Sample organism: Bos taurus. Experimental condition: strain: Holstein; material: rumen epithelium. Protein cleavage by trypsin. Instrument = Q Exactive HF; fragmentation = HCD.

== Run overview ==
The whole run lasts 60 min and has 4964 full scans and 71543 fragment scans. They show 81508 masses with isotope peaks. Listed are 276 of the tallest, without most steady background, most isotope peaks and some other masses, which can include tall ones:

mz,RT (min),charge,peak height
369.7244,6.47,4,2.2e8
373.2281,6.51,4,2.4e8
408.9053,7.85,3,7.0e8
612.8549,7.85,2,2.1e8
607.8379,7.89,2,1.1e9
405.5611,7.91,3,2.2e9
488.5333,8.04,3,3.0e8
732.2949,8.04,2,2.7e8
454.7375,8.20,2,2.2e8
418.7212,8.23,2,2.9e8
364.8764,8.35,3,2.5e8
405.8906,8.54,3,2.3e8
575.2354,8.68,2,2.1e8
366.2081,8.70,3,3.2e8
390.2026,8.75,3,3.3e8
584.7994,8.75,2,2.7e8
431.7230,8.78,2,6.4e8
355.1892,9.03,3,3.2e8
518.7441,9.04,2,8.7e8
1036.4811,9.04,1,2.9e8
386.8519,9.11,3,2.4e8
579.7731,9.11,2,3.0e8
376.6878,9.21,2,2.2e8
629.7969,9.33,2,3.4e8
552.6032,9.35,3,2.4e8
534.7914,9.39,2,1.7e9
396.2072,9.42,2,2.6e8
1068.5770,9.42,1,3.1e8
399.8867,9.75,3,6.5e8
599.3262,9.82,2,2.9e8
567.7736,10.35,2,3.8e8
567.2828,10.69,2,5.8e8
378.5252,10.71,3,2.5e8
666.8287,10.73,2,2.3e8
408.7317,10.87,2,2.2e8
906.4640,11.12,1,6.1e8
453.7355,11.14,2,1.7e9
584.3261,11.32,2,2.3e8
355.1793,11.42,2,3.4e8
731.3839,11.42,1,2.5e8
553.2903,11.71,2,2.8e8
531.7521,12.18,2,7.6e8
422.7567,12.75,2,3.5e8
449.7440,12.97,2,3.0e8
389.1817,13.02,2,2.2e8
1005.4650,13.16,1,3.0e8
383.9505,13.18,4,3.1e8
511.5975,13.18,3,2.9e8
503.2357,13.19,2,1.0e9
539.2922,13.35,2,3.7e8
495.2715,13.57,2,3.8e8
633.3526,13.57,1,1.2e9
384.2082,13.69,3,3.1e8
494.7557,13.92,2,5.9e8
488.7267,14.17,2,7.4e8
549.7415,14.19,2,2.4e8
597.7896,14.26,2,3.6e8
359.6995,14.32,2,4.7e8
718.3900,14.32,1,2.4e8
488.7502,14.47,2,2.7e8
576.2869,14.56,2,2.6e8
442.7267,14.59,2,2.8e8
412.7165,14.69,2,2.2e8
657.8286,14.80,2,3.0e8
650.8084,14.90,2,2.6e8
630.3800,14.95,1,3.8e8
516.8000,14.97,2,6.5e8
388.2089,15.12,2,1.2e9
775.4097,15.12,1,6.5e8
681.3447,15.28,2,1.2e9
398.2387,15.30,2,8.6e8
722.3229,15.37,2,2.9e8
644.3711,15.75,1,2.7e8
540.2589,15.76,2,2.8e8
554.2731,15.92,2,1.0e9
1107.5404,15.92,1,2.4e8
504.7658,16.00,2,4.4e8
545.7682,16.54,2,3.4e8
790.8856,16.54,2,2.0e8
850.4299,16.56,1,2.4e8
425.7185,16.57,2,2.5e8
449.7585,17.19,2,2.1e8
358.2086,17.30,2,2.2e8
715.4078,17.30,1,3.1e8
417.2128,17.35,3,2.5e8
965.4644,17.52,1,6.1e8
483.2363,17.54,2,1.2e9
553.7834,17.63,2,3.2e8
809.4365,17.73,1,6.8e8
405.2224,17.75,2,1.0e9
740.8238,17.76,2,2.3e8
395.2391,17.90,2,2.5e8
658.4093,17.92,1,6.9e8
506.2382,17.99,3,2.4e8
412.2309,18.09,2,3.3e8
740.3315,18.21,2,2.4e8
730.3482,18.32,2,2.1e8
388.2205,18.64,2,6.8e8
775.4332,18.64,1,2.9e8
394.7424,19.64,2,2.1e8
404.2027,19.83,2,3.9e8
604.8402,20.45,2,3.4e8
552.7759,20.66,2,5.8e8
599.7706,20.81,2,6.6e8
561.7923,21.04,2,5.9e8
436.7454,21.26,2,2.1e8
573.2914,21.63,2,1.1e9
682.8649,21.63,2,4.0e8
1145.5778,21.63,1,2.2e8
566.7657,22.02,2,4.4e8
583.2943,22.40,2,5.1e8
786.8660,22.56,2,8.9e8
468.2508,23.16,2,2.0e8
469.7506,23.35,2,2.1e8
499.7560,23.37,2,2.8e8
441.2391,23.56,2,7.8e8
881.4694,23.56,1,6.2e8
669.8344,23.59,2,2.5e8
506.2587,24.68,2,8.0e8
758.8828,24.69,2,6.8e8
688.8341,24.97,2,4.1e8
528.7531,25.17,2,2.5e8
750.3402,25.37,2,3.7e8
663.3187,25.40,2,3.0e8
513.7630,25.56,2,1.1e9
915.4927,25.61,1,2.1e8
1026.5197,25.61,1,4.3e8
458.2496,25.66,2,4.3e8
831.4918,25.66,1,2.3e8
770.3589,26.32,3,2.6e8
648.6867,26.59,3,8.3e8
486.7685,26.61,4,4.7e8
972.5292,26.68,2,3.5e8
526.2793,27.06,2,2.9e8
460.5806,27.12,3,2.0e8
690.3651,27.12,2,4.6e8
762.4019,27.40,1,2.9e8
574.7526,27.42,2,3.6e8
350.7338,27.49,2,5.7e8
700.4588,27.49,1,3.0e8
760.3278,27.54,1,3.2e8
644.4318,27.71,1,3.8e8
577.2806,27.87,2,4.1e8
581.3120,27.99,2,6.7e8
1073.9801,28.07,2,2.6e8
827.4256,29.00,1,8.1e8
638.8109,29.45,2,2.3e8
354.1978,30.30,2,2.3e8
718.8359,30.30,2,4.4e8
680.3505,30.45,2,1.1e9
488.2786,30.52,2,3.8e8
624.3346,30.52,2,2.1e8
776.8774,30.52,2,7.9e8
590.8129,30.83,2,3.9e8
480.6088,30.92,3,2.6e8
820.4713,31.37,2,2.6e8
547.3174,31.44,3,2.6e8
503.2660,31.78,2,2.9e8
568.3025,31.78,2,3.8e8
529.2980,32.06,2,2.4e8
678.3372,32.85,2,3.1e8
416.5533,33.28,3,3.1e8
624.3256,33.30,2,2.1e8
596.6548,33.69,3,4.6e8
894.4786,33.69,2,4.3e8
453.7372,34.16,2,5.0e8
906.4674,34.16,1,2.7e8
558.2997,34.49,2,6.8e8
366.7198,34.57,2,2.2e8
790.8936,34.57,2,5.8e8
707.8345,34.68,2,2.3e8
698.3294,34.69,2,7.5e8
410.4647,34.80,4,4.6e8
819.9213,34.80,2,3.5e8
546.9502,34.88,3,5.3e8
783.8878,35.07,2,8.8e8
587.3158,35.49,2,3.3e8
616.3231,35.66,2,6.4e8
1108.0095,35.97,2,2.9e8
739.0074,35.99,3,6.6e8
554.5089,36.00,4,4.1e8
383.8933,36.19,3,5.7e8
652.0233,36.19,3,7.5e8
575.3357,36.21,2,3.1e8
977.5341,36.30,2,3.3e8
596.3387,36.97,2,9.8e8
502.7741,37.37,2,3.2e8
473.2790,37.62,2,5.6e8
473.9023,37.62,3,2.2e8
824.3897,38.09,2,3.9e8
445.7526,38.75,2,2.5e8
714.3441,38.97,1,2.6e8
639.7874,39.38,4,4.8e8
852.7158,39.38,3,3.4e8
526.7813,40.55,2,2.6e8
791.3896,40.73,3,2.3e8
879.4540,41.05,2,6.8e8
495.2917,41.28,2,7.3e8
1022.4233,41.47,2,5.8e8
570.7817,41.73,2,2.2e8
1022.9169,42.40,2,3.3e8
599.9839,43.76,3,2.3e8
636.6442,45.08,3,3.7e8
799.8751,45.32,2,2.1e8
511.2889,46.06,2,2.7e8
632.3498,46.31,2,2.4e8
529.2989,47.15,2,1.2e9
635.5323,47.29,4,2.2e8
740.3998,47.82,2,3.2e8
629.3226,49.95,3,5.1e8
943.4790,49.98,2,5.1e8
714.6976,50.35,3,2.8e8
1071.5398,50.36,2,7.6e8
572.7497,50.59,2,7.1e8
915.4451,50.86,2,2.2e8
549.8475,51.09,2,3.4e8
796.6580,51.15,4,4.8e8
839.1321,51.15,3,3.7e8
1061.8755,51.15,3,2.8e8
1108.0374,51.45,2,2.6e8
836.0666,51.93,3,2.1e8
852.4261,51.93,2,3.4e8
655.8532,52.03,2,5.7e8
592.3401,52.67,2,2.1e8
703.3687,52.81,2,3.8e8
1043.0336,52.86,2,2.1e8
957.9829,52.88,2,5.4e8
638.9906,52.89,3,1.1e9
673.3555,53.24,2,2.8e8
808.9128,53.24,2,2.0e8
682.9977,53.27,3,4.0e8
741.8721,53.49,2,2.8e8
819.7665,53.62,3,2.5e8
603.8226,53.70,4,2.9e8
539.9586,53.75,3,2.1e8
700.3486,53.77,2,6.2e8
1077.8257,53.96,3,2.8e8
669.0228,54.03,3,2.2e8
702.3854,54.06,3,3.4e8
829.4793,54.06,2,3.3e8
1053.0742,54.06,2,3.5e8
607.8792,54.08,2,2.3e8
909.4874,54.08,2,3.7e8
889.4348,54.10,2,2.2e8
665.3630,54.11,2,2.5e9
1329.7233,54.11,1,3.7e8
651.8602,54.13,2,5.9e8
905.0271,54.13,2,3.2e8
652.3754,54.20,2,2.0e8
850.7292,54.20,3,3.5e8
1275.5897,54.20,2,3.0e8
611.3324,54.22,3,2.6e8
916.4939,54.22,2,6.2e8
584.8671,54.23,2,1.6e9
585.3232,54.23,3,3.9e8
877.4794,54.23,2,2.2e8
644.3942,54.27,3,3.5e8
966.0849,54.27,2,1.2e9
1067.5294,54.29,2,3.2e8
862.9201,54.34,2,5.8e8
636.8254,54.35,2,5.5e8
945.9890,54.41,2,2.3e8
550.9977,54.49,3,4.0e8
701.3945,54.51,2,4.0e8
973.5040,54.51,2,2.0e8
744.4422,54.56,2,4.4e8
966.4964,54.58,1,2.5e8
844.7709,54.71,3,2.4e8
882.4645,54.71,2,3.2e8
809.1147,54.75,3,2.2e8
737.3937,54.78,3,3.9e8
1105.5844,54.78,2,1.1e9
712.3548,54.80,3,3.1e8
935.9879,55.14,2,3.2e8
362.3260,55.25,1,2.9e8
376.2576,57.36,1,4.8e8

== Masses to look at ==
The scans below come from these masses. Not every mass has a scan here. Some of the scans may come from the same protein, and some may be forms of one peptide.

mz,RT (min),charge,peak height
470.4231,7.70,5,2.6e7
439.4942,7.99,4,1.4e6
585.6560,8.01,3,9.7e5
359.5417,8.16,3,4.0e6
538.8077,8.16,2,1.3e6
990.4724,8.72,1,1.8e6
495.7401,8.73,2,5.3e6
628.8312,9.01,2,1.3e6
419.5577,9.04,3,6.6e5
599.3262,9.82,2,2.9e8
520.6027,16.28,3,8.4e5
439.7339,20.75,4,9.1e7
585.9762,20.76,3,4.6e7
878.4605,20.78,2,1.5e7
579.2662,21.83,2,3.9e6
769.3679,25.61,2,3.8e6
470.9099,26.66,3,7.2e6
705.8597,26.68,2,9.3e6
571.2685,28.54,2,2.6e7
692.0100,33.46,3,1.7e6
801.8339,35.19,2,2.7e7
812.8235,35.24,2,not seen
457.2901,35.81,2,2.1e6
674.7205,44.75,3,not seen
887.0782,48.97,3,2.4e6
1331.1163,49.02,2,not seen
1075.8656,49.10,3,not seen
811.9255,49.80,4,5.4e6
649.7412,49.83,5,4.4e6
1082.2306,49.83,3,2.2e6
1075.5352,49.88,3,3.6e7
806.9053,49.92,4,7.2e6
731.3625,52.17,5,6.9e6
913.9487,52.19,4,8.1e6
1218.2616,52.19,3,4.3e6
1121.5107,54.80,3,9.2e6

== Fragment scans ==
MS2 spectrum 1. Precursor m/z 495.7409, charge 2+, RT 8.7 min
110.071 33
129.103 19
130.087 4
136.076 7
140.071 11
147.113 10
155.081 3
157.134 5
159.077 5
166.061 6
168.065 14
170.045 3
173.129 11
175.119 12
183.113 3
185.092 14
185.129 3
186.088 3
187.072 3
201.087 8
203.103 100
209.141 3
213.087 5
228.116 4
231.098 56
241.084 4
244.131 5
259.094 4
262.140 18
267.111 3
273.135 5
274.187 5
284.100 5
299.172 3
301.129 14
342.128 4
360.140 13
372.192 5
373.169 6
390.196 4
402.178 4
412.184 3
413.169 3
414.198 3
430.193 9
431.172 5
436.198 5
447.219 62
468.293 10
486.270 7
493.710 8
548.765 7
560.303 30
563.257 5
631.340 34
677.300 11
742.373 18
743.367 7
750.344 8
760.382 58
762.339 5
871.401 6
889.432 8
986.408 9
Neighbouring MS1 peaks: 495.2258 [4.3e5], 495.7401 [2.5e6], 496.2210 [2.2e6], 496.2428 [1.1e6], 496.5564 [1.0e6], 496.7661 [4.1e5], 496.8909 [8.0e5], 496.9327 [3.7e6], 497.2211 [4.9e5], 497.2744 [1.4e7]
Peaks accounted for: 203.103: a2; 447.219: y4; 760.382: y7; 231.098: b2; 631.340: y6; 560.303: y5; 129.103: y1-H2O; 262.140: y2; 742.373: y7-H2O; 360.140: b3; 147.113: y1; 430.193: y4-NH3; 889.432: y8; 201.087: int(EA); 373.169: y3-NH3; 431.172: b4; 213.087: b2-H2O; 157.134: int(AI-CO); 244.131: y2-H2O; 372.192: y3-H2O; 390.196: y3; 130.087: y1-NH3; 342.128: b3-H2O; 259.094: int(EE); 414.198: int(IGQD); 186.088: int(GQ); 413.169: b4-H2O; 185.129: int(AI); 299.172: int(IGQ)
Candidate: TEEAIGQDK
How sure: 99%

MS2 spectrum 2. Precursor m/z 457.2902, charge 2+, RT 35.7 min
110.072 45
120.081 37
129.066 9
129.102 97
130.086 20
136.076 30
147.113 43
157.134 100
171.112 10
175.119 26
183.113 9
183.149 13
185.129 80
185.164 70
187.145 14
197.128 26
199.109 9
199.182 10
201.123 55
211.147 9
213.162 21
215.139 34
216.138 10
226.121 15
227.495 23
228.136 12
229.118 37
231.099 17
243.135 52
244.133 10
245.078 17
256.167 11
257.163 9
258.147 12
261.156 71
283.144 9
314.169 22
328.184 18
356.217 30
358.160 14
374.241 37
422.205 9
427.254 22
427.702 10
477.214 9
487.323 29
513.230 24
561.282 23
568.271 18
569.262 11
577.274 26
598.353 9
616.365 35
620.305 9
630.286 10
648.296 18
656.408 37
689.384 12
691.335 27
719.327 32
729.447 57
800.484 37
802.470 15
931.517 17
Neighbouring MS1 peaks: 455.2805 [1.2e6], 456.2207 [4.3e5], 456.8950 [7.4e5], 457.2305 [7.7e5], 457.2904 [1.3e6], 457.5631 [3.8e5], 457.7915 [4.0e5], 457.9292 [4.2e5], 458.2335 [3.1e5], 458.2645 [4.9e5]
Peaks accounted for: 157.134: a2; 129.102: y1-H2O; 185.129: b2; 261.156: y2; 729.447: y6; 147.113: y1; 374.241: y3; 800.484: y7; 616.365: y5; 356.217: y6-H2O++; 487.323: y4; 427.254: b4; 314.169: int(ALE); 130.086: y1-NH3; 244.133: y2-NH3; 598.353: y5-H2O
Candidate: LALEIINK
How sure: 99%

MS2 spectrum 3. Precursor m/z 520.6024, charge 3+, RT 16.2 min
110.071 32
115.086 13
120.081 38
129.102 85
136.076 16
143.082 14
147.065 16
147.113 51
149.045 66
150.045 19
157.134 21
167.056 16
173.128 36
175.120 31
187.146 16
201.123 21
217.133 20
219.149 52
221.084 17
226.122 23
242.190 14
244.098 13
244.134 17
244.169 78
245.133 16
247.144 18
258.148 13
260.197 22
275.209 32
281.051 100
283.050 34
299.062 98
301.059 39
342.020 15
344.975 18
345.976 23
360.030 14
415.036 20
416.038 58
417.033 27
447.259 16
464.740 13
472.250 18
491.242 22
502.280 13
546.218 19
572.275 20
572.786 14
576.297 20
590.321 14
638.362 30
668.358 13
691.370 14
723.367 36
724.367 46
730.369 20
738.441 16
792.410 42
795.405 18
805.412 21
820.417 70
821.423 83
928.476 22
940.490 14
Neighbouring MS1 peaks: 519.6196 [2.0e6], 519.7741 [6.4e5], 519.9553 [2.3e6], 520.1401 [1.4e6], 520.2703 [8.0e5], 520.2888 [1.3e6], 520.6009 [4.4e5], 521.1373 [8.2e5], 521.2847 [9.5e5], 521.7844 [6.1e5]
Peaks accounted for: 110.071: H immonium; 175.120: y1; 805.412: y6; 244.098: b2; 668.358: y5; 502.280: y8++
Candidate: DQEALVVHHENIR
How sure: 55%

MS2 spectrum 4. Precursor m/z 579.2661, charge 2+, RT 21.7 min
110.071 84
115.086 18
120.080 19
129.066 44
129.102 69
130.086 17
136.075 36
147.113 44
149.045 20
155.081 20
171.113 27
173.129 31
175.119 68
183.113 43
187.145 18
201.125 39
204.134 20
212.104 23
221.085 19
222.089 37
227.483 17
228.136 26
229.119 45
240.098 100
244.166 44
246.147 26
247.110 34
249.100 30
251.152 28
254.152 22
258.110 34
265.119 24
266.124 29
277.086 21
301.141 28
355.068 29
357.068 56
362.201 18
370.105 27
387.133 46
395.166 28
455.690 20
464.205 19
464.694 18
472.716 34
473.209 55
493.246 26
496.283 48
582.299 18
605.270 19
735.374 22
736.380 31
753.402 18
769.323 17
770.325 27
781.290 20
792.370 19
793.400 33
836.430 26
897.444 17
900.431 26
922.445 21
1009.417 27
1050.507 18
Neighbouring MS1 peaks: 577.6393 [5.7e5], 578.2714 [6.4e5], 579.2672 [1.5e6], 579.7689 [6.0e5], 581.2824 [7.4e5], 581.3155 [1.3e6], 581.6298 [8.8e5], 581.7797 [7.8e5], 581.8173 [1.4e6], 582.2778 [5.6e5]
Peaks accounted for: 240.098: b2-H2O; 110.071: H immonium; 496.283: y4; 387.133: b3-H2O; 229.119: y2-NH3; 258.110: b2; 736.380: y6-NH3; 1009.417: b8-NH3; 836.430: y7-CH4SO; 246.147: y2; 900.431: y7; 228.136: y2-H2O; 735.374: y6-H2O; 781.290: b6-H2O; 753.402: y6
Candidate: EQM[Oxidation]EQHLNL
How sure: 99%

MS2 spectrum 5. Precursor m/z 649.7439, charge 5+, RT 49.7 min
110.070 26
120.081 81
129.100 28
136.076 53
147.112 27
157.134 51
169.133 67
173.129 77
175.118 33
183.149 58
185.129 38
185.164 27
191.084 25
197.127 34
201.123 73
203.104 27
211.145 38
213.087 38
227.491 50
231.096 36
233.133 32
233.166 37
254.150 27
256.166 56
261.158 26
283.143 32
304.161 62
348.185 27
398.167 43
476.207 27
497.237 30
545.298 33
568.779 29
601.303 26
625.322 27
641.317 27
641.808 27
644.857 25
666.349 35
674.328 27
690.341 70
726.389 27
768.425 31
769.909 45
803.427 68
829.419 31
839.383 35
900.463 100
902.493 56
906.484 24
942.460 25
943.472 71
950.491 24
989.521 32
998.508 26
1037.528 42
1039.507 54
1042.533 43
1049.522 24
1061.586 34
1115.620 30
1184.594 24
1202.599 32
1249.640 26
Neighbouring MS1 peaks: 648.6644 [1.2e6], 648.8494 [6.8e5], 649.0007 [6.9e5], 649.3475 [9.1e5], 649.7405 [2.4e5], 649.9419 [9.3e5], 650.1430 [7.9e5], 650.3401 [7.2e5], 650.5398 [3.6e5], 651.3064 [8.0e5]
Peaks accounted for: 900.463: y17++; 120.081: F immonium; 173.129: a2; 201.123: b2; 1039.507: b10; 136.076: Y immonium; 769.909: y14++; 398.167: int(FSY); 839.383: b8; 1061.586: y10; 989.521: y19-H2O++; 768.425: y7; 497.237: int(FSYV); 568.779: b11++; 129.100: y1-H2O; 147.112: y1; 254.150: int(PVG); 625.322: b12++; 726.389: y13++; 348.185: y3; 1249.640: b12; 110.070: H immonium; 261.158: y2; 998.508: y19++; 644.857: y12++
Candidate: LSSGELDHTVPLPVGGFSYVQGHVGLHLSNK
How sure: 90%

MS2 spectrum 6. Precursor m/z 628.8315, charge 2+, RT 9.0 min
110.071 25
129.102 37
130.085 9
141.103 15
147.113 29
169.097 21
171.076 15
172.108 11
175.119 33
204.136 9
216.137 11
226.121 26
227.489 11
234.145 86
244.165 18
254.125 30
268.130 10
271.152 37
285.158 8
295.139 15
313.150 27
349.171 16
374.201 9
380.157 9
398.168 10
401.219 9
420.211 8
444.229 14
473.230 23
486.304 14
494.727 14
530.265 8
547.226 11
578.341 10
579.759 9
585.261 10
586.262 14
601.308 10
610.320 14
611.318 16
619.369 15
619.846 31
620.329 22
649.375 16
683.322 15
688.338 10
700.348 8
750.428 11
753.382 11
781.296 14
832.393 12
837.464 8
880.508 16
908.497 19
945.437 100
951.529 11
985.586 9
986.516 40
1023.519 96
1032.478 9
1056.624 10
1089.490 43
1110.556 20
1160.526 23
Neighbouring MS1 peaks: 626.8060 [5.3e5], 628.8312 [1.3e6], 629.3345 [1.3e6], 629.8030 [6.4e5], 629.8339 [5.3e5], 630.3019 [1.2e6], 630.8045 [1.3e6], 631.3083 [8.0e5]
Peaks accounted for: 1023.519: b10; 234.145: y2; 986.516: y10; 129.102: y1-H2O; 271.152: b2; 254.125: b2-NH3; 147.113: y1; 620.329: precursor-NH3++; 1110.556: b11; 908.497: b9; 349.171: y3; 649.375: b6; 216.137: y2-H2O; 750.428: b7; 578.341: b5; 130.085: y1-NH3; 420.211: y4; 837.464: b8
Candidate: NRPPLATSAN[Deamidated]SK
How sure: 99%

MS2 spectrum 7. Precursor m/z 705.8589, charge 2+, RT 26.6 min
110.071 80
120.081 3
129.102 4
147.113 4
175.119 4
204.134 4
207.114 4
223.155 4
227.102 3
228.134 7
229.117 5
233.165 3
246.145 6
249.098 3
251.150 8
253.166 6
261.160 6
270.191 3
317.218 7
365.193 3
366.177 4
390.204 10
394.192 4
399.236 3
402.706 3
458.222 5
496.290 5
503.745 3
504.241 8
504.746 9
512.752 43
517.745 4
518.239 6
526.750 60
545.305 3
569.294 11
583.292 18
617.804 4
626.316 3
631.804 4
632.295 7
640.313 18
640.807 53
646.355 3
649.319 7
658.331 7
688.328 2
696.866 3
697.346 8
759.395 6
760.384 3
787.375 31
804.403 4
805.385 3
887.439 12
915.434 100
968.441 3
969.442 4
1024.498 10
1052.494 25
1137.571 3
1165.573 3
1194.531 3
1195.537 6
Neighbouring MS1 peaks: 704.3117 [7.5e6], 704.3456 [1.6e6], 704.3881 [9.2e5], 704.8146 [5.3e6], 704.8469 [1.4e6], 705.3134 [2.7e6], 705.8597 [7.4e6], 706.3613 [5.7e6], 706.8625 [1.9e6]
Peaks accounted for: 915.434: b7; 110.071: H immonium; 526.750: b8++; 640.807: y10-NH3++; 787.375: b6; 1052.494: b8; 583.292: b9++; 640.313: b10++; 887.439: a7; 1024.498: a8; 251.150: int(HL); 697.346: precursor-NH3++; 658.331: b5; 228.134: y2-H2O; 649.319: y10++; 246.145: y2; 518.239: b8-NH3++; 253.166: b2-NH3; 458.222: b7++; 496.290: y4; 229.117: y2-NH3; 631.804: b10-NH3++; 517.745: b8-H2O++; 223.155: int(HL-CO); 394.192: b6++; 365.193: int(HLN); 270.191: b2; 1165.573: b9; 399.236: b3
Candidate: LREQMEQHLNL
How sure: 99%

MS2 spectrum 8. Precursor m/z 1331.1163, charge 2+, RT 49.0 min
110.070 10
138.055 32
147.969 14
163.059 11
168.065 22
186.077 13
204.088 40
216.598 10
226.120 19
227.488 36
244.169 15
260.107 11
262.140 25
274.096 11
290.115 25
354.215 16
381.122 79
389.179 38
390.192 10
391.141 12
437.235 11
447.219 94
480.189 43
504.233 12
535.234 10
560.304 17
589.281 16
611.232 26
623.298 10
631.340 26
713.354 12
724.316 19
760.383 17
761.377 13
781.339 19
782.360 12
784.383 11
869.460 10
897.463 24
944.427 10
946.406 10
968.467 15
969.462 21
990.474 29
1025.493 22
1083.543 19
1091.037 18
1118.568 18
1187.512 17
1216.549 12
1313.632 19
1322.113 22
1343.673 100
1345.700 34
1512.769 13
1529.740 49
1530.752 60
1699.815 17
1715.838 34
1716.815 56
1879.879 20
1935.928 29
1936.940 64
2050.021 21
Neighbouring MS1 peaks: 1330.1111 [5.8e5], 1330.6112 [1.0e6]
Peaks accounted for: 1343.673: y12; 447.219: y4; 381.122: b3; 1936.940: y17 13C; 1530.752: y14 13C; 1529.740: y14; 480.189: b4; 1715.838: y15; 1935.928: y17; 990.474: y9; 631.340: y6; 611.232: b5; 262.140: y2; 781.339: b7; 226.120: int(PQ); 724.316: b6; 1118.568: y10; 560.304: y5; 760.383: y7; 1187.512: b10; 354.215: int(PQK); 968.467: y17++; 504.233: int(C[Carbamidomethyl]VML); 260.107: int(C[Carbamidomethyl]V); 390.192: y3
Candidate: GYC[Carbamidomethyl]VMLGYWGEPQKTEEAIGQDK selected as M+2
How sure: 99%

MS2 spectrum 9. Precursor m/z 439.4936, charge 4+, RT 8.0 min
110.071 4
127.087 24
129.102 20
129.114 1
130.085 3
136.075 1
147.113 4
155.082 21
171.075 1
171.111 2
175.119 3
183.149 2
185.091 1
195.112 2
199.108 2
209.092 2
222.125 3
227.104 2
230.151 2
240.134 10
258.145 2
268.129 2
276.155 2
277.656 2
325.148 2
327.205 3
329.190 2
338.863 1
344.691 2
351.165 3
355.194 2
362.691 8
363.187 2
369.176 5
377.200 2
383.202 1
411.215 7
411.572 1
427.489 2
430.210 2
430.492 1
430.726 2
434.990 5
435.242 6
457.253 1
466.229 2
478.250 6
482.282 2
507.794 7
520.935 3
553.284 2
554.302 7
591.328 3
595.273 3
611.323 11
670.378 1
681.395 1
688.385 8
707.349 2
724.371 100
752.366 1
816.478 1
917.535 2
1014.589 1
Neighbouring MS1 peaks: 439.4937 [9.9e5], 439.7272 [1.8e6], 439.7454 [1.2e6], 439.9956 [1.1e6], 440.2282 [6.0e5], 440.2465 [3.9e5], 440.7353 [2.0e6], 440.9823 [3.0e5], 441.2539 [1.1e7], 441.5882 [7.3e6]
Peaks accounted for: 129.102: y1-H2O; 240.134: b2-H2O; 688.385: y6; 507.794: y9++; 435.242: precursor-NH3++++; 478.250: y4; 434.990: precursor-H2O++++; 369.176: b3-H2O; 147.113: y1; 591.328: y5; 595.273: b5-H2O; 130.085: y1-NH3; 466.229: b4-H2O; 258.145: b2; 230.151: a2; 377.200: y3; 344.691: y6++; 355.194: int(KEP); 917.535: y8; 276.155: y2; 338.863: y9+++; 816.478: y7; 670.378: y6-H2O; 185.091: b3-H2O++; 1014.589: y9; 681.395: int(PEKPTK)
Candidate: EKEPEKPTKPLTTEK
How sure: 99%

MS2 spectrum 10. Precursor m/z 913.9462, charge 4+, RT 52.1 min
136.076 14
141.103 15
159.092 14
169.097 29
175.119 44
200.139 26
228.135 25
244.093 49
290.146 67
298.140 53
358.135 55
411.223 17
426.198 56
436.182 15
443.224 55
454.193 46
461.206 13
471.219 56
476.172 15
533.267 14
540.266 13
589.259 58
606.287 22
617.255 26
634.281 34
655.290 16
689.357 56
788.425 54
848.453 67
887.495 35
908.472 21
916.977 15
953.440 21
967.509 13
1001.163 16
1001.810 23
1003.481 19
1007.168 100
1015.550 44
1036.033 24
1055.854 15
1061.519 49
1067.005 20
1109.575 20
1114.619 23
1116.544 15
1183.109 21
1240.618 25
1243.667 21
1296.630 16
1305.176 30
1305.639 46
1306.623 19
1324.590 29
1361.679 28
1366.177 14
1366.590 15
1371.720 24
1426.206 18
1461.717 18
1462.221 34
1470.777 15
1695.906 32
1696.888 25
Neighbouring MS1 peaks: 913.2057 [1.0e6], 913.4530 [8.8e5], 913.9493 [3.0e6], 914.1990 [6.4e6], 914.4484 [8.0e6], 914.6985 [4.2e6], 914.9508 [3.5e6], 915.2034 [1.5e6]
Peaks accounted for: 1007.168: y26+++; 290.146: y2; 848.453: y15++; 471.219: b5; 689.357: y6; 358.135: b4; 443.224: a5; 788.425: y7; 298.140: int(PAE); 1061.519: y27+++; 244.093: b3; 454.193: b5-NH3; 175.119: y1; 1015.550: y9; 887.495: y8; 1462.221: y25++ 13C; 634.281: b6; 1695.906: y15; 169.097: int(PA); 1361.679: y23++; 200.139: int(NI-CO); 617.255: b6-NH3; 1240.618: y21++; 228.135: int(NI); 1036.033: y18++; 1371.720: y12; 1114.619: y10; 606.287: a6; 1243.667: y11; 1183.109: y20++; 908.472: y16-NH3++; 1109.575: y19++; 1461.717: y25++; 1426.206: y24++; 411.223: int(PAEL); 655.290: int(PAELED); 1296.630: y22-NH3++; 1470.777: y13; 141.103: int(PA-CO); 916.977: y16++; 533.267: y4; 136.076: Y immonium; 540.266: int(PAELE); 461.206: int(YPAE); 967.509: y17++
Candidate: GGENIYPAELEDFFHTHPQVQEVQVVGVKDDR
How sure: 99%

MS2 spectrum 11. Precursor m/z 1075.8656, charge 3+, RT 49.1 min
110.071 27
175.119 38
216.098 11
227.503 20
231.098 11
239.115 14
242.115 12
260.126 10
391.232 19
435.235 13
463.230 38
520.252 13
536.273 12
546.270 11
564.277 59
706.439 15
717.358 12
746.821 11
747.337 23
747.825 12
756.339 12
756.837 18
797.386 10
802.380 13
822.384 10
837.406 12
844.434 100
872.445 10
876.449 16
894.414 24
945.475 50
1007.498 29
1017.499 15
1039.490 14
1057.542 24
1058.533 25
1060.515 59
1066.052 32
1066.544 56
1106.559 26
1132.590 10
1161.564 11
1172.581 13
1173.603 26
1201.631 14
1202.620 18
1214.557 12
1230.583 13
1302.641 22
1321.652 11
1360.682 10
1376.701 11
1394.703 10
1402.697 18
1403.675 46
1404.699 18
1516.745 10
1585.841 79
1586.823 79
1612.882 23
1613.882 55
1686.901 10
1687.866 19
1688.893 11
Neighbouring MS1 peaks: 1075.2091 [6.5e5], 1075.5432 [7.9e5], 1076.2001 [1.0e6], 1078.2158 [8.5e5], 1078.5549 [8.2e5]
Peaks accounted for: 844.434: y7; 1060.515: y9; 945.475: y8; 1403.675: y12; 175.119: y1; 1007.498: b9; 110.071: H immonium; 1106.559: b10; 1173.603: y10; 894.414: b8; 1302.641: y11; 1202.620: b11-H2O; 242.115: int(TGT-H2O); 1321.652: b12; 260.126: int(TGT); 1516.745: y13
Candidate: VMPHTEAQIVNTETGTLTELN[Deamidated]TPGELC[Carbamidomethyl]IR
How sure: 90%

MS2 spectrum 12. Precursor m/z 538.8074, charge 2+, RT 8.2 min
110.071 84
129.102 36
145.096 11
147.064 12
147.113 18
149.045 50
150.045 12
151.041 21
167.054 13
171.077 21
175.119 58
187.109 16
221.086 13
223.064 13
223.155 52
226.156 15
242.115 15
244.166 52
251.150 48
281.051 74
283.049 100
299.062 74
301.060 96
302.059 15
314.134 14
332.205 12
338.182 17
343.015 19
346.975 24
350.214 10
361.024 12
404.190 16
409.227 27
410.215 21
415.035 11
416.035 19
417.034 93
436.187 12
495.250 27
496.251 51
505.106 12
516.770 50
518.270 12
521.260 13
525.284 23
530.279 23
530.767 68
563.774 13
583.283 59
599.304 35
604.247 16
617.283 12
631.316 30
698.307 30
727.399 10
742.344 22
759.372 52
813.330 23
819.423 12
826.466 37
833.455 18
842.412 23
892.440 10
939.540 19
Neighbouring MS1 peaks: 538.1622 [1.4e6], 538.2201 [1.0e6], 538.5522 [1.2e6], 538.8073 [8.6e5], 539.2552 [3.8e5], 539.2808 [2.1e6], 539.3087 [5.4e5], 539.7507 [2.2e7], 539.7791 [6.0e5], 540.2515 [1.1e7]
Peaks accounted for: 110.071: H immonium; 223.155: a2; 244.166: y2; 251.150: b2; 826.466: y7; 129.102: y1-H2O; 599.304: y5; 147.113: y1; 833.455: b7; 226.156: y2-H2O; 332.205: b3-H2O; 727.399: y6
Candidate: HLVKPEEPK
How sure: 99%

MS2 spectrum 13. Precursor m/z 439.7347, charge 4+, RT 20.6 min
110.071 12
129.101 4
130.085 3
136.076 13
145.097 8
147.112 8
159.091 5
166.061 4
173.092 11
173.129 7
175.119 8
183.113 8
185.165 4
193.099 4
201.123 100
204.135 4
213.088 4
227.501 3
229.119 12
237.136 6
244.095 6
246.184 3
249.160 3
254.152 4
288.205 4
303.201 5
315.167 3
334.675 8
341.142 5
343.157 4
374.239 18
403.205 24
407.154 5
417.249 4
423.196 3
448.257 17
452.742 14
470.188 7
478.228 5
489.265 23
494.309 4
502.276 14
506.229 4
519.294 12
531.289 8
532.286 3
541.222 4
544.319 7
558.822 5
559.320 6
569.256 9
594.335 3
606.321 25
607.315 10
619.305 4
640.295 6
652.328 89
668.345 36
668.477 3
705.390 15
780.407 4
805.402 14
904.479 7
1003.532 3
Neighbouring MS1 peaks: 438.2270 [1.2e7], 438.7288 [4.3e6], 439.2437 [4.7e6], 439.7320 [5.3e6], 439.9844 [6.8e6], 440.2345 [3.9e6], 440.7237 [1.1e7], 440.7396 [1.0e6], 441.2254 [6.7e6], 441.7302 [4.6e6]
Peaks accounted for: 668.345: y5; 403.205: y6++; 502.276: y8++; 805.402: y6; 452.742: y7++; 110.071: H immonium; 569.256: b5; 175.119: y1; 531.289: y4; 334.675: y5++; 904.479: y7; 470.188: int(PDQE); 559.320: y9++ 13C; 640.295: b6; 558.822: y9++; 541.222: int(PDQEA); 780.407: y13++; 288.205: y2; 1003.532: y8; 594.335: y10++
Candidate: VPDQEALVVHHENIR
How sure: 99%
Apparently also in the isolation window: DLYDAGVK [z=2] - 147.112: y1; 229.119: b2; 246.184: y2; 303.201: y3; 374.239: y4; 489.265: y5; 652.328: y6

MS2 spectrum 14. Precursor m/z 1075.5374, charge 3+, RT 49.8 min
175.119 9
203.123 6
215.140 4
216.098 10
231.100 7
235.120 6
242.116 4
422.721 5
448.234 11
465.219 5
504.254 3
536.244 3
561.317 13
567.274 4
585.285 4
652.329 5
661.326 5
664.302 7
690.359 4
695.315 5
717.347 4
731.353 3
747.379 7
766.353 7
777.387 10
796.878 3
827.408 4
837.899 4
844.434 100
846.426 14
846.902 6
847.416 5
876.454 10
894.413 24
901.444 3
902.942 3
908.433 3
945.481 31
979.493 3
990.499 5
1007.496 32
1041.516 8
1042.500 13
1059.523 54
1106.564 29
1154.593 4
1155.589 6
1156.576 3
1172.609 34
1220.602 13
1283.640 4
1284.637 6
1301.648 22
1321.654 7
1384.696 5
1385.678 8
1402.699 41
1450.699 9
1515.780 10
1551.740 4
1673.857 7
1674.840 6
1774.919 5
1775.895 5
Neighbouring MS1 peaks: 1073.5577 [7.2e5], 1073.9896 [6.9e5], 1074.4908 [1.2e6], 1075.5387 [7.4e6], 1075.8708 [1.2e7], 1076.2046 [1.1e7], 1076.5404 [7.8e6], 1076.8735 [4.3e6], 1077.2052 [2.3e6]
Compared with scan 11, this peptide measures about 0.98 Da lighter. The peaks in common include that scan's b8, b9, b10, b12, y1, y7 and y8. Shifted by that mass: that scan's y9 to 1059.523, y10 to 1172.609, y11 to 1301.648, y12 to 1402.699, y13 to 1515.780.
Peaks accounted for: 844.434: y7; 1059.523: y9; 1402.699: y12; 1172.609: y10; 1007.496: b9; 945.481: y8; 1106.564: b10; 894.413: b8; 1301.648: y11; 1220.602: b11; 1042.500: y9-NH3; 561.317: y4; 448.234: y3; 216.098: int(NT); 1515.780: y13; 175.119: y1; 1450.699: b13; 1385.678: y12-NH3; 1041.516: y9-H2O; 747.379: y6; 1321.654: b12; 1673.857: y15; 664.302: int(PHTEAQ); 766.353: b7; 235.120: int(PH); 846.902: b16-NH3++; 1155.589: y10-NH3; 1284.637: y11-H2O 13C; 203.123: a2; 422.721: y7++; 1384.696: y12-H2O; 695.315: b6; 661.326: b12++; 652.329: b12-H2O++; 827.408: y7-NH3; 1551.740: b14; 215.140: int(TL); 1283.640: y11-H2O; 1154.593: y10-H2O; 690.359: y5; 504.254: b9++; 902.942: b17-H2O++; 536.244: int(PHTEA)
Candidate: VMPHTEAQIVNTETGTLTELNTPGELC[Carbamidomethyl]IR
How sure: 99%

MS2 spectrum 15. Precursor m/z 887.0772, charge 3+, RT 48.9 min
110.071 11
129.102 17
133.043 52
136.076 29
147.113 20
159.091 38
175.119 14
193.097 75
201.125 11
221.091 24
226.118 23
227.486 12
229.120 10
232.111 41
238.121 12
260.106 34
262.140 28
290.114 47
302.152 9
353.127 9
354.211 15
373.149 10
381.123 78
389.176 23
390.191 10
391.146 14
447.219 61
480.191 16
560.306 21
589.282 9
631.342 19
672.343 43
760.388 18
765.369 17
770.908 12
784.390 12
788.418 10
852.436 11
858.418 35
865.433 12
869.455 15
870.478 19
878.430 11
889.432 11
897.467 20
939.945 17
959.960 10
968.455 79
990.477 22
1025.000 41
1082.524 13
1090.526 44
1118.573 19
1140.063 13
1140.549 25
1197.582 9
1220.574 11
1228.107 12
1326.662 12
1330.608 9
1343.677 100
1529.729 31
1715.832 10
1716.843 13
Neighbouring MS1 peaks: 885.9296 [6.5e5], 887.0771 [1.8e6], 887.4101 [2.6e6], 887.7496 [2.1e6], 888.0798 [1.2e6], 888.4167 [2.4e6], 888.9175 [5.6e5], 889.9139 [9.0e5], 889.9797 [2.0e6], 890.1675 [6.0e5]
Compared with scan 1, this peptide measures about 1668.74 Da heavier. Recurring here: that scan's y1, y2, y3, y4, y5, y6, y7 and y8.
Peaks accounted for: 1343.677: y12; 968.455: y17++; 381.123: b3; 193.097: a2; 447.219: y4; 133.043: C(cam) immonium; 1090.526: y19++; 672.343: y12++; 1025.000: y18++; 232.111: int(C[Carbamidomethyl]V-CO); 159.091: W immonium; 858.418: y15++; 260.106: int(C[Carbamidomethyl]V); 1529.729: y14; 136.076: Y immonium; 262.140: y2; 221.091: b2; 226.118: int(PQ); 990.477: y9; 560.306: y5; 147.113: y1; 1118.573: y10; 631.342: y6; 760.388: y7; 939.945: y16++; 129.102: y1-H2O; 765.369: y14++; 480.191: b4; 354.211: int(PQK); 391.146: int(C[Carbamidomethyl]VM); 1140.063: y20++; 1716.843: y15 13C; 1326.662: y12-NH3; 889.432: y8; 1715.832: y15; 373.149: int(WGE); 959.960: y17-NH3++; 390.191: y3; 353.127: a3; 302.152: int(MLG)
Candidate: GYC[Carbamidomethyl]VMLGYWGEPQKTEEAIGQDK
How sure: 99%

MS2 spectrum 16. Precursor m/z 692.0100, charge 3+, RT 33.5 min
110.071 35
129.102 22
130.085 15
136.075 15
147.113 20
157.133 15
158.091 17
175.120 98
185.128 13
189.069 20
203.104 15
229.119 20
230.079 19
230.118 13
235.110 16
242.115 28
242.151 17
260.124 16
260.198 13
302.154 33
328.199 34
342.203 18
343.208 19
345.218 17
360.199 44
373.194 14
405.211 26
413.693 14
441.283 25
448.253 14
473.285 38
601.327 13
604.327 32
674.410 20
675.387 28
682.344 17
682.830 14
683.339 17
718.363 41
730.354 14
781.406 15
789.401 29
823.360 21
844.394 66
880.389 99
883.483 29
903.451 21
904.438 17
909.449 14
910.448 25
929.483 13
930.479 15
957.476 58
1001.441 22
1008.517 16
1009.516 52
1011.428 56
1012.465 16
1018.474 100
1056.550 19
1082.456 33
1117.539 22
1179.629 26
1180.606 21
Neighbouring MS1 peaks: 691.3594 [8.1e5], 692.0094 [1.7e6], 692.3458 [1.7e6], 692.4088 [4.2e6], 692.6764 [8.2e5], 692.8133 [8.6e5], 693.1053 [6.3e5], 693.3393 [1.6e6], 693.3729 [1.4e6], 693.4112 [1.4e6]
Peaks accounted for: 1018.474: y9; 175.120: y1; 844.394: b8; 957.476: b9; 360.199: y3; 718.363: y6; 473.285: y4; 110.071: H immonium; 302.154: int(MIG); 604.327: y5; 789.401: y7; 1117.539: y10; 1001.441: y9-NH3; 903.451: y8; 1056.550: b10; 158.091: y1-NH3; 930.479: a9 13C; 136.075: Y immonium; 730.354: b7; 413.693: b8-H2O++; 929.483: a9
Candidate: GATLSHYNIVN[Deamidated]NANMIGQR
How sure: 55%
Competing matches: GATLSHYNIVNN[Deamidated]ANMIGQR (45%)

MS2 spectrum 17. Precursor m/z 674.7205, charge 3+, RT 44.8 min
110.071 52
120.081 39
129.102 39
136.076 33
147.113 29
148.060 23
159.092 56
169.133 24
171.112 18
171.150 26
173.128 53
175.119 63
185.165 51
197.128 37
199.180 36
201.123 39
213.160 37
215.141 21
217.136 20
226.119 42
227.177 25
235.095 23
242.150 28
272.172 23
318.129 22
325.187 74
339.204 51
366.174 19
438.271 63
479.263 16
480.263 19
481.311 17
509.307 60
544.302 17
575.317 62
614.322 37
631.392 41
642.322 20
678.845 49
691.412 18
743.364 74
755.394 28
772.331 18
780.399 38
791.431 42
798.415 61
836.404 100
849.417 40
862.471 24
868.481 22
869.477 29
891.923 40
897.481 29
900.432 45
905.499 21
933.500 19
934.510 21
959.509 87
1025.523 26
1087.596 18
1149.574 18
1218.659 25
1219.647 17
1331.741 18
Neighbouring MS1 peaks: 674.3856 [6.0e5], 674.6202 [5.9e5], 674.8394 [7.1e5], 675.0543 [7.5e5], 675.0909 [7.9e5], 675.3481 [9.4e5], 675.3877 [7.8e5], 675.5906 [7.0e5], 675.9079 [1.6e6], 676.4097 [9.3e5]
Peaks accounted for: 959.509: y8; 175.119: y1; 110.071: H immonium; 185.165: a2; 791.431: y6; 631.392: y5; 120.081: F immonium; 213.160: b2; 1218.659: y10; 862.471: y7; 905.499: y15++; 480.263: y8++; 366.174: int(VEH); 691.412: b6; 1331.741: y11; 1087.596: y9; 544.302: y9++; 479.263: int(VEHL)
Candidate: IVVEHLIMKPAC[Carbamidomethyl]PLFVR
How sure: 99%

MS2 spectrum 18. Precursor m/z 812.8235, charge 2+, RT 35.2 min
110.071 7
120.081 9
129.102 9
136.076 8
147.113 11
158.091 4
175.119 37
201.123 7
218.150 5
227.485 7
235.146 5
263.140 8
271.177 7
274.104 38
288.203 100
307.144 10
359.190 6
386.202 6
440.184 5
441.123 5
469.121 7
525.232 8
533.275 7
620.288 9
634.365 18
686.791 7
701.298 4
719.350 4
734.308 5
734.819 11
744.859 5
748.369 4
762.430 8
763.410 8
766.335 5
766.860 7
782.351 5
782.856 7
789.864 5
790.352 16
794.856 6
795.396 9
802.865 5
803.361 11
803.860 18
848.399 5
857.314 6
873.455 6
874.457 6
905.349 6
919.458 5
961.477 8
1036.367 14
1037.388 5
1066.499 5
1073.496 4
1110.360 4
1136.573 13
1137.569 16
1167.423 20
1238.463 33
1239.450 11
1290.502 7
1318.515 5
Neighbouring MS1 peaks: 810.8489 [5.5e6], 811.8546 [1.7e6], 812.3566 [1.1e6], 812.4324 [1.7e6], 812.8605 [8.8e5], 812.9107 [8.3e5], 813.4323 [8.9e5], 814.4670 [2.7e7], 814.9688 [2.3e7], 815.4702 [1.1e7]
Peaks accounted for: 274.104: b3; 1238.463: y10; 1167.423: y9; 147.113: y1; 307.144: y2; 120.081: F immonium; 129.102: y1-H2O; 905.349: y7; 857.314: b8; 1318.515: b12
Candidate: TGDIAMMDEQGFC[Carbamidomethyl]K + a sodium ion in place of a proton (+21.982 Da) (site open)
How sure: 90%

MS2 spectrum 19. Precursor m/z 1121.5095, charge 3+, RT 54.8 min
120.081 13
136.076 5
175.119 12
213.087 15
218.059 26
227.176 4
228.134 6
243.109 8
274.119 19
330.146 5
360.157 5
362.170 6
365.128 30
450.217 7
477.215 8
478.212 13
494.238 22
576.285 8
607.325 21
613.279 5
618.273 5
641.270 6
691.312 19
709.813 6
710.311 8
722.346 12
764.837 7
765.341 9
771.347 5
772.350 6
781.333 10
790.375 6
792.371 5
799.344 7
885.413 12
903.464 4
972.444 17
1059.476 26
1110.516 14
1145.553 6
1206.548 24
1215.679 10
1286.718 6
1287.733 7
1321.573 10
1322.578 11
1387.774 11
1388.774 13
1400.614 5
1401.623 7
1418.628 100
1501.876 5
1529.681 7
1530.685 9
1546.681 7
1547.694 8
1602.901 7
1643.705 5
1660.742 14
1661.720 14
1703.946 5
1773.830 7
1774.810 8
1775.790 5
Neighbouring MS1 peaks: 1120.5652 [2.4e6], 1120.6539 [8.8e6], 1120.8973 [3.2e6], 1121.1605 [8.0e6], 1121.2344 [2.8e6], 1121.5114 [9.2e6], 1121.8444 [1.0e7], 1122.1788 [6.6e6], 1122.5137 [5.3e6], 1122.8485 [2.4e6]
Peaks accounted for: 1418.628: y12; 365.128: b3; 218.059: b2; 1059.476: y9; 1206.548: y10; 494.238: y4; 607.325: y5; 691.312: int(PTMFVD); 972.444: y8; 213.087: int(PD); 1660.742: y14; 120.081: F immonium; 478.212: b4; 175.119: y1; 885.413: y7; 722.346: y6; 1322.578: y11 13C; 781.333: b7-H2O; 1321.573: y11; 765.341: y13-NH3++; 710.311: y12++ 13C; 243.109: int(NQ); 477.215: y4-NH3; 1547.694: y13 13C; 576.285: int(PTMFV); 450.217: a4; 799.344: b7; 1546.681: y13; 1401.623: y12-H2O 13C; 764.837: y13-H2O++; 228.134: int(LN); 772.350: a7 13C; 709.813: y12++; 641.270: b5; 362.170: int(FVD); 613.279: a5; 136.076: Y immonium; 771.347: a7; 1400.614: y12-H2O; 1643.705: y14-NH3; 360.157: int(PDF); 330.146: int(PTM)
Candidate: GC[Carbamidomethyl]FLYGTPTMFVDVLNQPDFSSYDISTMR selected as M+1
How sure: 75%
Competing matches: GC[Carbamidomethyl]FLYGTPTMFVDVLN[Deamidated]QPDFSSYDISTMR (20%)

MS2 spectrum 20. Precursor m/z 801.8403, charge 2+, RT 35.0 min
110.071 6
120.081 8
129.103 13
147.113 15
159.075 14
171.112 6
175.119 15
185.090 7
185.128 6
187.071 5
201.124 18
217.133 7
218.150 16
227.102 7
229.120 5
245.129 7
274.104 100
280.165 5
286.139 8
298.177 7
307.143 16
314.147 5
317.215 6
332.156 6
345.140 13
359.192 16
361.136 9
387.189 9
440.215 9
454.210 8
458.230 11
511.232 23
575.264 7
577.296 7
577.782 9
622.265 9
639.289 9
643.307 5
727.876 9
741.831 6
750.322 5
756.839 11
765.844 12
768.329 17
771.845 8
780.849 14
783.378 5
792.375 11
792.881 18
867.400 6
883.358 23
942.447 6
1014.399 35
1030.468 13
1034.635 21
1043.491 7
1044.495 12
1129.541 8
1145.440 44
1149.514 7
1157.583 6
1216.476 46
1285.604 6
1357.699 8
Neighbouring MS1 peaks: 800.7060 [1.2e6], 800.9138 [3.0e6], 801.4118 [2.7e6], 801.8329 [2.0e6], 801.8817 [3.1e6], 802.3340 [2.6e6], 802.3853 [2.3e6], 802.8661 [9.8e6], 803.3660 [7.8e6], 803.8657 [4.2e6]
Compared with scan 18, this peptide measures about 21.97 Da lighter. Shared peaks include that scan's b3, y1 and y2. Moved by the same mass: scan 18's y9 to 1145.440, y10 to 1216.476.
Peaks accounted for: 274.104: b3; 1216.476: y10; 1145.440: y9; 1014.399: y8; 511.232: y4; 883.358: y7; 201.124: int(DI-CO); 768.329: y6; 307.143: y2; 359.192: a4; 147.113: y1; 159.075: b2; 129.103: y1-H2O; 458.230: b5; 639.289: y5; 622.265: y5-NH3; 387.189: b4; 440.215: b5-H2O; 454.210: y3; 120.081: F immonium; 286.139: int(GDI); 185.128: int(IA); 229.120: int(DI); 750.322: y6-H2O
Candidate: TGDIAMMDEQGFC[Carbamidomethyl]K
How sure: 90%

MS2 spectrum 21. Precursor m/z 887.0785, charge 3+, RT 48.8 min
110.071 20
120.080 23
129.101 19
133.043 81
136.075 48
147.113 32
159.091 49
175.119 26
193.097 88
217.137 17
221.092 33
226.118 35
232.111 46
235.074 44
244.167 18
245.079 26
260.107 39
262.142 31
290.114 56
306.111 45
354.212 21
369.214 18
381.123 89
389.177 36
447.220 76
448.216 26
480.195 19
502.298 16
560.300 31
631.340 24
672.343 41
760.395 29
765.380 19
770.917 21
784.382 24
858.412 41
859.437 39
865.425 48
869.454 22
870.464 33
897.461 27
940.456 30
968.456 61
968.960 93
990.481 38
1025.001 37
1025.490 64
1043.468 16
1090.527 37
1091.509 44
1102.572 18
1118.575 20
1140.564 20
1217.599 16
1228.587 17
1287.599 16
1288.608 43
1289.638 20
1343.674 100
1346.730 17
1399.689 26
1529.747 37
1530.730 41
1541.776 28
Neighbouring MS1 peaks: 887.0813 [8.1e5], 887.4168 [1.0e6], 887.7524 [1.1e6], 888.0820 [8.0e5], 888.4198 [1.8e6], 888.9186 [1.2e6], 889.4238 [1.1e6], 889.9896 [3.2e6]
The same precursor as scan 15 and at about the same time. The peaks in common include scan 15's y12, y12++, y14, y14++, y15++, y17++, y18++ and y19++.
Peaks accounted for: 1343.674: y12; 968.960: y17++ 13C; 381.123: b3; 193.097: a2; 133.043: C(cam) immonium; 447.220: y4; 968.456: y17++; 159.091: W immonium; 136.075: Y immonium; 232.111: int(C[Carbamidomethyl]V-CO); 672.343: y12++; 858.412: y15++; 260.107: int(C[Carbamidomethyl]V); 990.481: y9; 1025.001: y18++; 1090.527: y19++; 1529.747: y14; 226.118: int(PQ); 221.092: b2; 147.113: y1; 560.300: y5; 262.142: y2; 760.395: y7; 631.340: y6; 354.212: int(PQK); 1118.575: y10; 765.380: y14++; 480.195: b4; 129.101: y1-H2O
Candidate: GYC[Carbamidomethyl]VMLGYWGEPQKTEEAIGQDK
How sure: 99%

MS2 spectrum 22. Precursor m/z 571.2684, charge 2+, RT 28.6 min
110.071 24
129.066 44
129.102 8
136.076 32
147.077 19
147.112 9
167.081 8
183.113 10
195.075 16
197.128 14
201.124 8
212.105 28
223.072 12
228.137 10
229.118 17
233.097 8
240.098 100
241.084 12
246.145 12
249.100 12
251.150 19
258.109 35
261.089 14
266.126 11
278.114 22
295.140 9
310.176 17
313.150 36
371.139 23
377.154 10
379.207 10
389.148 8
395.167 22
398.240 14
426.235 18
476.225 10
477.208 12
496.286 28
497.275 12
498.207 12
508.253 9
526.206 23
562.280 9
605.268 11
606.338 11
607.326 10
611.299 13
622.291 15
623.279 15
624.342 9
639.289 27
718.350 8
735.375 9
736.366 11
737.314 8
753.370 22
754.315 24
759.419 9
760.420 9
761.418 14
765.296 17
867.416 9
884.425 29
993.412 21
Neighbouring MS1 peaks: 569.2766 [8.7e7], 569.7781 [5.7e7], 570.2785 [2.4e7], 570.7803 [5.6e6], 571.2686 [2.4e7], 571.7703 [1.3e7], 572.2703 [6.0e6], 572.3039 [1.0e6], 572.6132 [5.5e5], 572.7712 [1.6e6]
Against scan 4, the neutral mass is about 16.00 Da lighter. Recurring here: scan 4's b2, y2 and y4. Shifted by that mass: that scan's y7 to 884.425.
Peaks accounted for: 240.098: b2-H2O; 258.109: b2; 884.425: y7; 496.286: y4; 110.071: H immonium; 371.139: b3-H2O; 526.206: int(MEQH); 395.167: int(EQH); 993.412: b8-NH3; 229.118: y2-NH3; 765.296: b6-H2O; 241.084: b2-NH3; 246.145: y2; 736.366: y6-NH3; 607.326: y5-NH3; 377.154: int(EQH-H2O); 379.207: int(QHL); 624.342: y5; 735.375: y6-H2O; 508.253: int(EQHL); 389.148: b3
Candidate: EQMEQHLNL
How sure: 99%

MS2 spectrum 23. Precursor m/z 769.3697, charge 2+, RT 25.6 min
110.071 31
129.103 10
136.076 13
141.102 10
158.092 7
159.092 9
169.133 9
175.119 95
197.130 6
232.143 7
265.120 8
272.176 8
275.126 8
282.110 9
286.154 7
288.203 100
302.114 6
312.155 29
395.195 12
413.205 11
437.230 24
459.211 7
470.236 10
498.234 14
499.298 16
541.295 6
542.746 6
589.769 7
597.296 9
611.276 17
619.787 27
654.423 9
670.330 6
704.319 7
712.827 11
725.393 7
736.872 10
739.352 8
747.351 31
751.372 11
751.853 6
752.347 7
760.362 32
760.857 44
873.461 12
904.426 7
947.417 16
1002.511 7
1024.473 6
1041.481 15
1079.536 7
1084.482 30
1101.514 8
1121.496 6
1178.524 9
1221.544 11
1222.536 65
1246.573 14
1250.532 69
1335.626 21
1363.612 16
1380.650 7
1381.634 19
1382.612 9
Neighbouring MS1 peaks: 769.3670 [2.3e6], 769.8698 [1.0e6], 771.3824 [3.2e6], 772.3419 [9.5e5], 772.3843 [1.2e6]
Peaks accounted for: 288.203: y2; 175.119: y1; 1250.532: b10; 1222.536: a10; 760.857: precursor-NH3++; 760.362: precursor-H2O++; 1335.626: a11; 1381.634: y11; 1363.612: b11; 1041.481: y8; 159.092: W immonium; 158.092: y1-NH3; 286.154: b2; 1121.496: b9; 1024.473: y8-NH3
Candidate: RENPGM[Oxidation]FSWEIR
How sure: 95%
Apparently also in the isolation window: YEDEEC[Carbamidomethyl]TLPVAGR [z=2] - 232.143: y2; 499.298: y5; 873.461: y8; 1002.511: y9; 1246.573: y11

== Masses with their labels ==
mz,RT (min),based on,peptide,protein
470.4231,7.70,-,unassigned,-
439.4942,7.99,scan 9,EKEPEKPTKPLTTEK,SMAP1
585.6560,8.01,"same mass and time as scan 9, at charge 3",EKEPEKPTKPLTTEK,SMAP1
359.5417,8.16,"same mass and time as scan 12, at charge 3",HLVKPEEPK,MRPL48
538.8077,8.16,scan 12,HLVKPEEPK,MRPL48
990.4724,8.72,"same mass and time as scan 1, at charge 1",TEEAIGQDK,ACSF2
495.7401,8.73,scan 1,TEEAIGQDK,ACSF2
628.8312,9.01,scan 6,NRPPLATSAN[Deamidated]SK,TMPO
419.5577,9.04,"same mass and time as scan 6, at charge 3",NRPPLATSAN[Deamidated]SK,TMPO
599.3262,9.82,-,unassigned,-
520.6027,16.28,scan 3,DQEALVVHHENIR (uncertain),"ACSF2, if the peptide is right"
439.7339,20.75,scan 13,VPDQEALVVHHENIR,ACSF2
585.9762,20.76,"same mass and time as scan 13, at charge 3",VPDQEALVVHHENIR,ACSF2
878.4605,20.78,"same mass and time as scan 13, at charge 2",VPDQEALVVHHENIR,ACSF2
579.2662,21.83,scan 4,EQM[Oxidation]EQHLNL,ACSF2
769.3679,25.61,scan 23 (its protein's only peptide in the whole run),RENPGM[Oxidation]FSWEIR,Paired box 7 (E1BKL5) (rests on one peptide)
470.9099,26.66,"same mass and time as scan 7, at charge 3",LREQMEQHLNL,ACSF2
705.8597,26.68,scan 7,LREQMEQHLNL,ACSF2
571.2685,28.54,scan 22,EQMEQHLNL,ACSF2
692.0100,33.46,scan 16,GATLSHYNIVN[Deamidated]NANMIGQR (site uncertain),ACSF2
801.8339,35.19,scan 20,TGDIAMMDEQGFC[Carbamidomethyl]K,ACSF2
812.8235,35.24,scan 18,TGDIAMMDEQGFC[Carbamidomethyl]K with a sodium ion in place of a proton (+21.982 Da) (unlocalised),ACSF2
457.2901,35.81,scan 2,LALEIINK,EIF2AK2
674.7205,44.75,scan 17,IVVEHLIMKPAC[Carbamidomethyl]PLFVR,TMEM33
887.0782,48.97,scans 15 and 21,GYC[Carbamidomethyl]VMLGYWGEPQKTEEAIGQDK,ACSF2
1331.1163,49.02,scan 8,GYC[Carbamidomethyl]VMLGYWGEPQKTEEAIGQDK selected as M+2,ACSF2
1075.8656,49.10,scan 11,VMPHTEAQIVNTETGTLTELN[Deamidated]TPGELC[Carbamidomethyl]IR,ACSF2
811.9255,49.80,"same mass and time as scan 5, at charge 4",LSSGELDHTVPLPVGGFSYVQGHVGLHLSNK,ACSF2
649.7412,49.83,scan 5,LSSGELDHTVPLPVGGFSYVQGHVGLHLSNK,ACSF2
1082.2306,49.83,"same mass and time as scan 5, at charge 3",LSSGELDHTVPLPVGGFSYVQGHVGLHLSNK,ACSF2
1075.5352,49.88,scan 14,VMPHTEAQIVNTETGTLTELNTPGELC[Carbamidomethyl]IR,ACSF2
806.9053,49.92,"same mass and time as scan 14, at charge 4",VMPHTEAQIVNTETGTLTELNTPGELC[Carbamidomethyl]IR,ACSF2
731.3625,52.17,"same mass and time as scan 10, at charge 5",GGENIYPAELEDFFHTHPQVQEVQVVGVKDDR,ACSF2
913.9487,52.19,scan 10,GGENIYPAELEDFFHTHPQVQEVQVVGVKDDR,ACSF2
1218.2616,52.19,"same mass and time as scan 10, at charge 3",GGENIYPAELEDFFHTHPQVQEVQVVGVKDDR,ACSF2
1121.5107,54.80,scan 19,GC[Carbamidomethyl]FLYGTPTMFVDVLNQPDFSSYDISTMR selected as M+1 (uncertain),ACSF2

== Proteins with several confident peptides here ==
- Scans 1, 4, 5, 7, 8, 10, 11, 13, 14, 15, 16, 18, 19, 20, 21 and 22: 11 peptides of Medium-chain acyl-CoA ligase ACSF2, mitochondrial (ACSF2, Q17QJ1). These scans cover residues 42-72, 85-99, 272-290, 350-378, 436-487, 491-504, 516-547 and 605-615 of its 615 residues. Scan 3 may belong here too.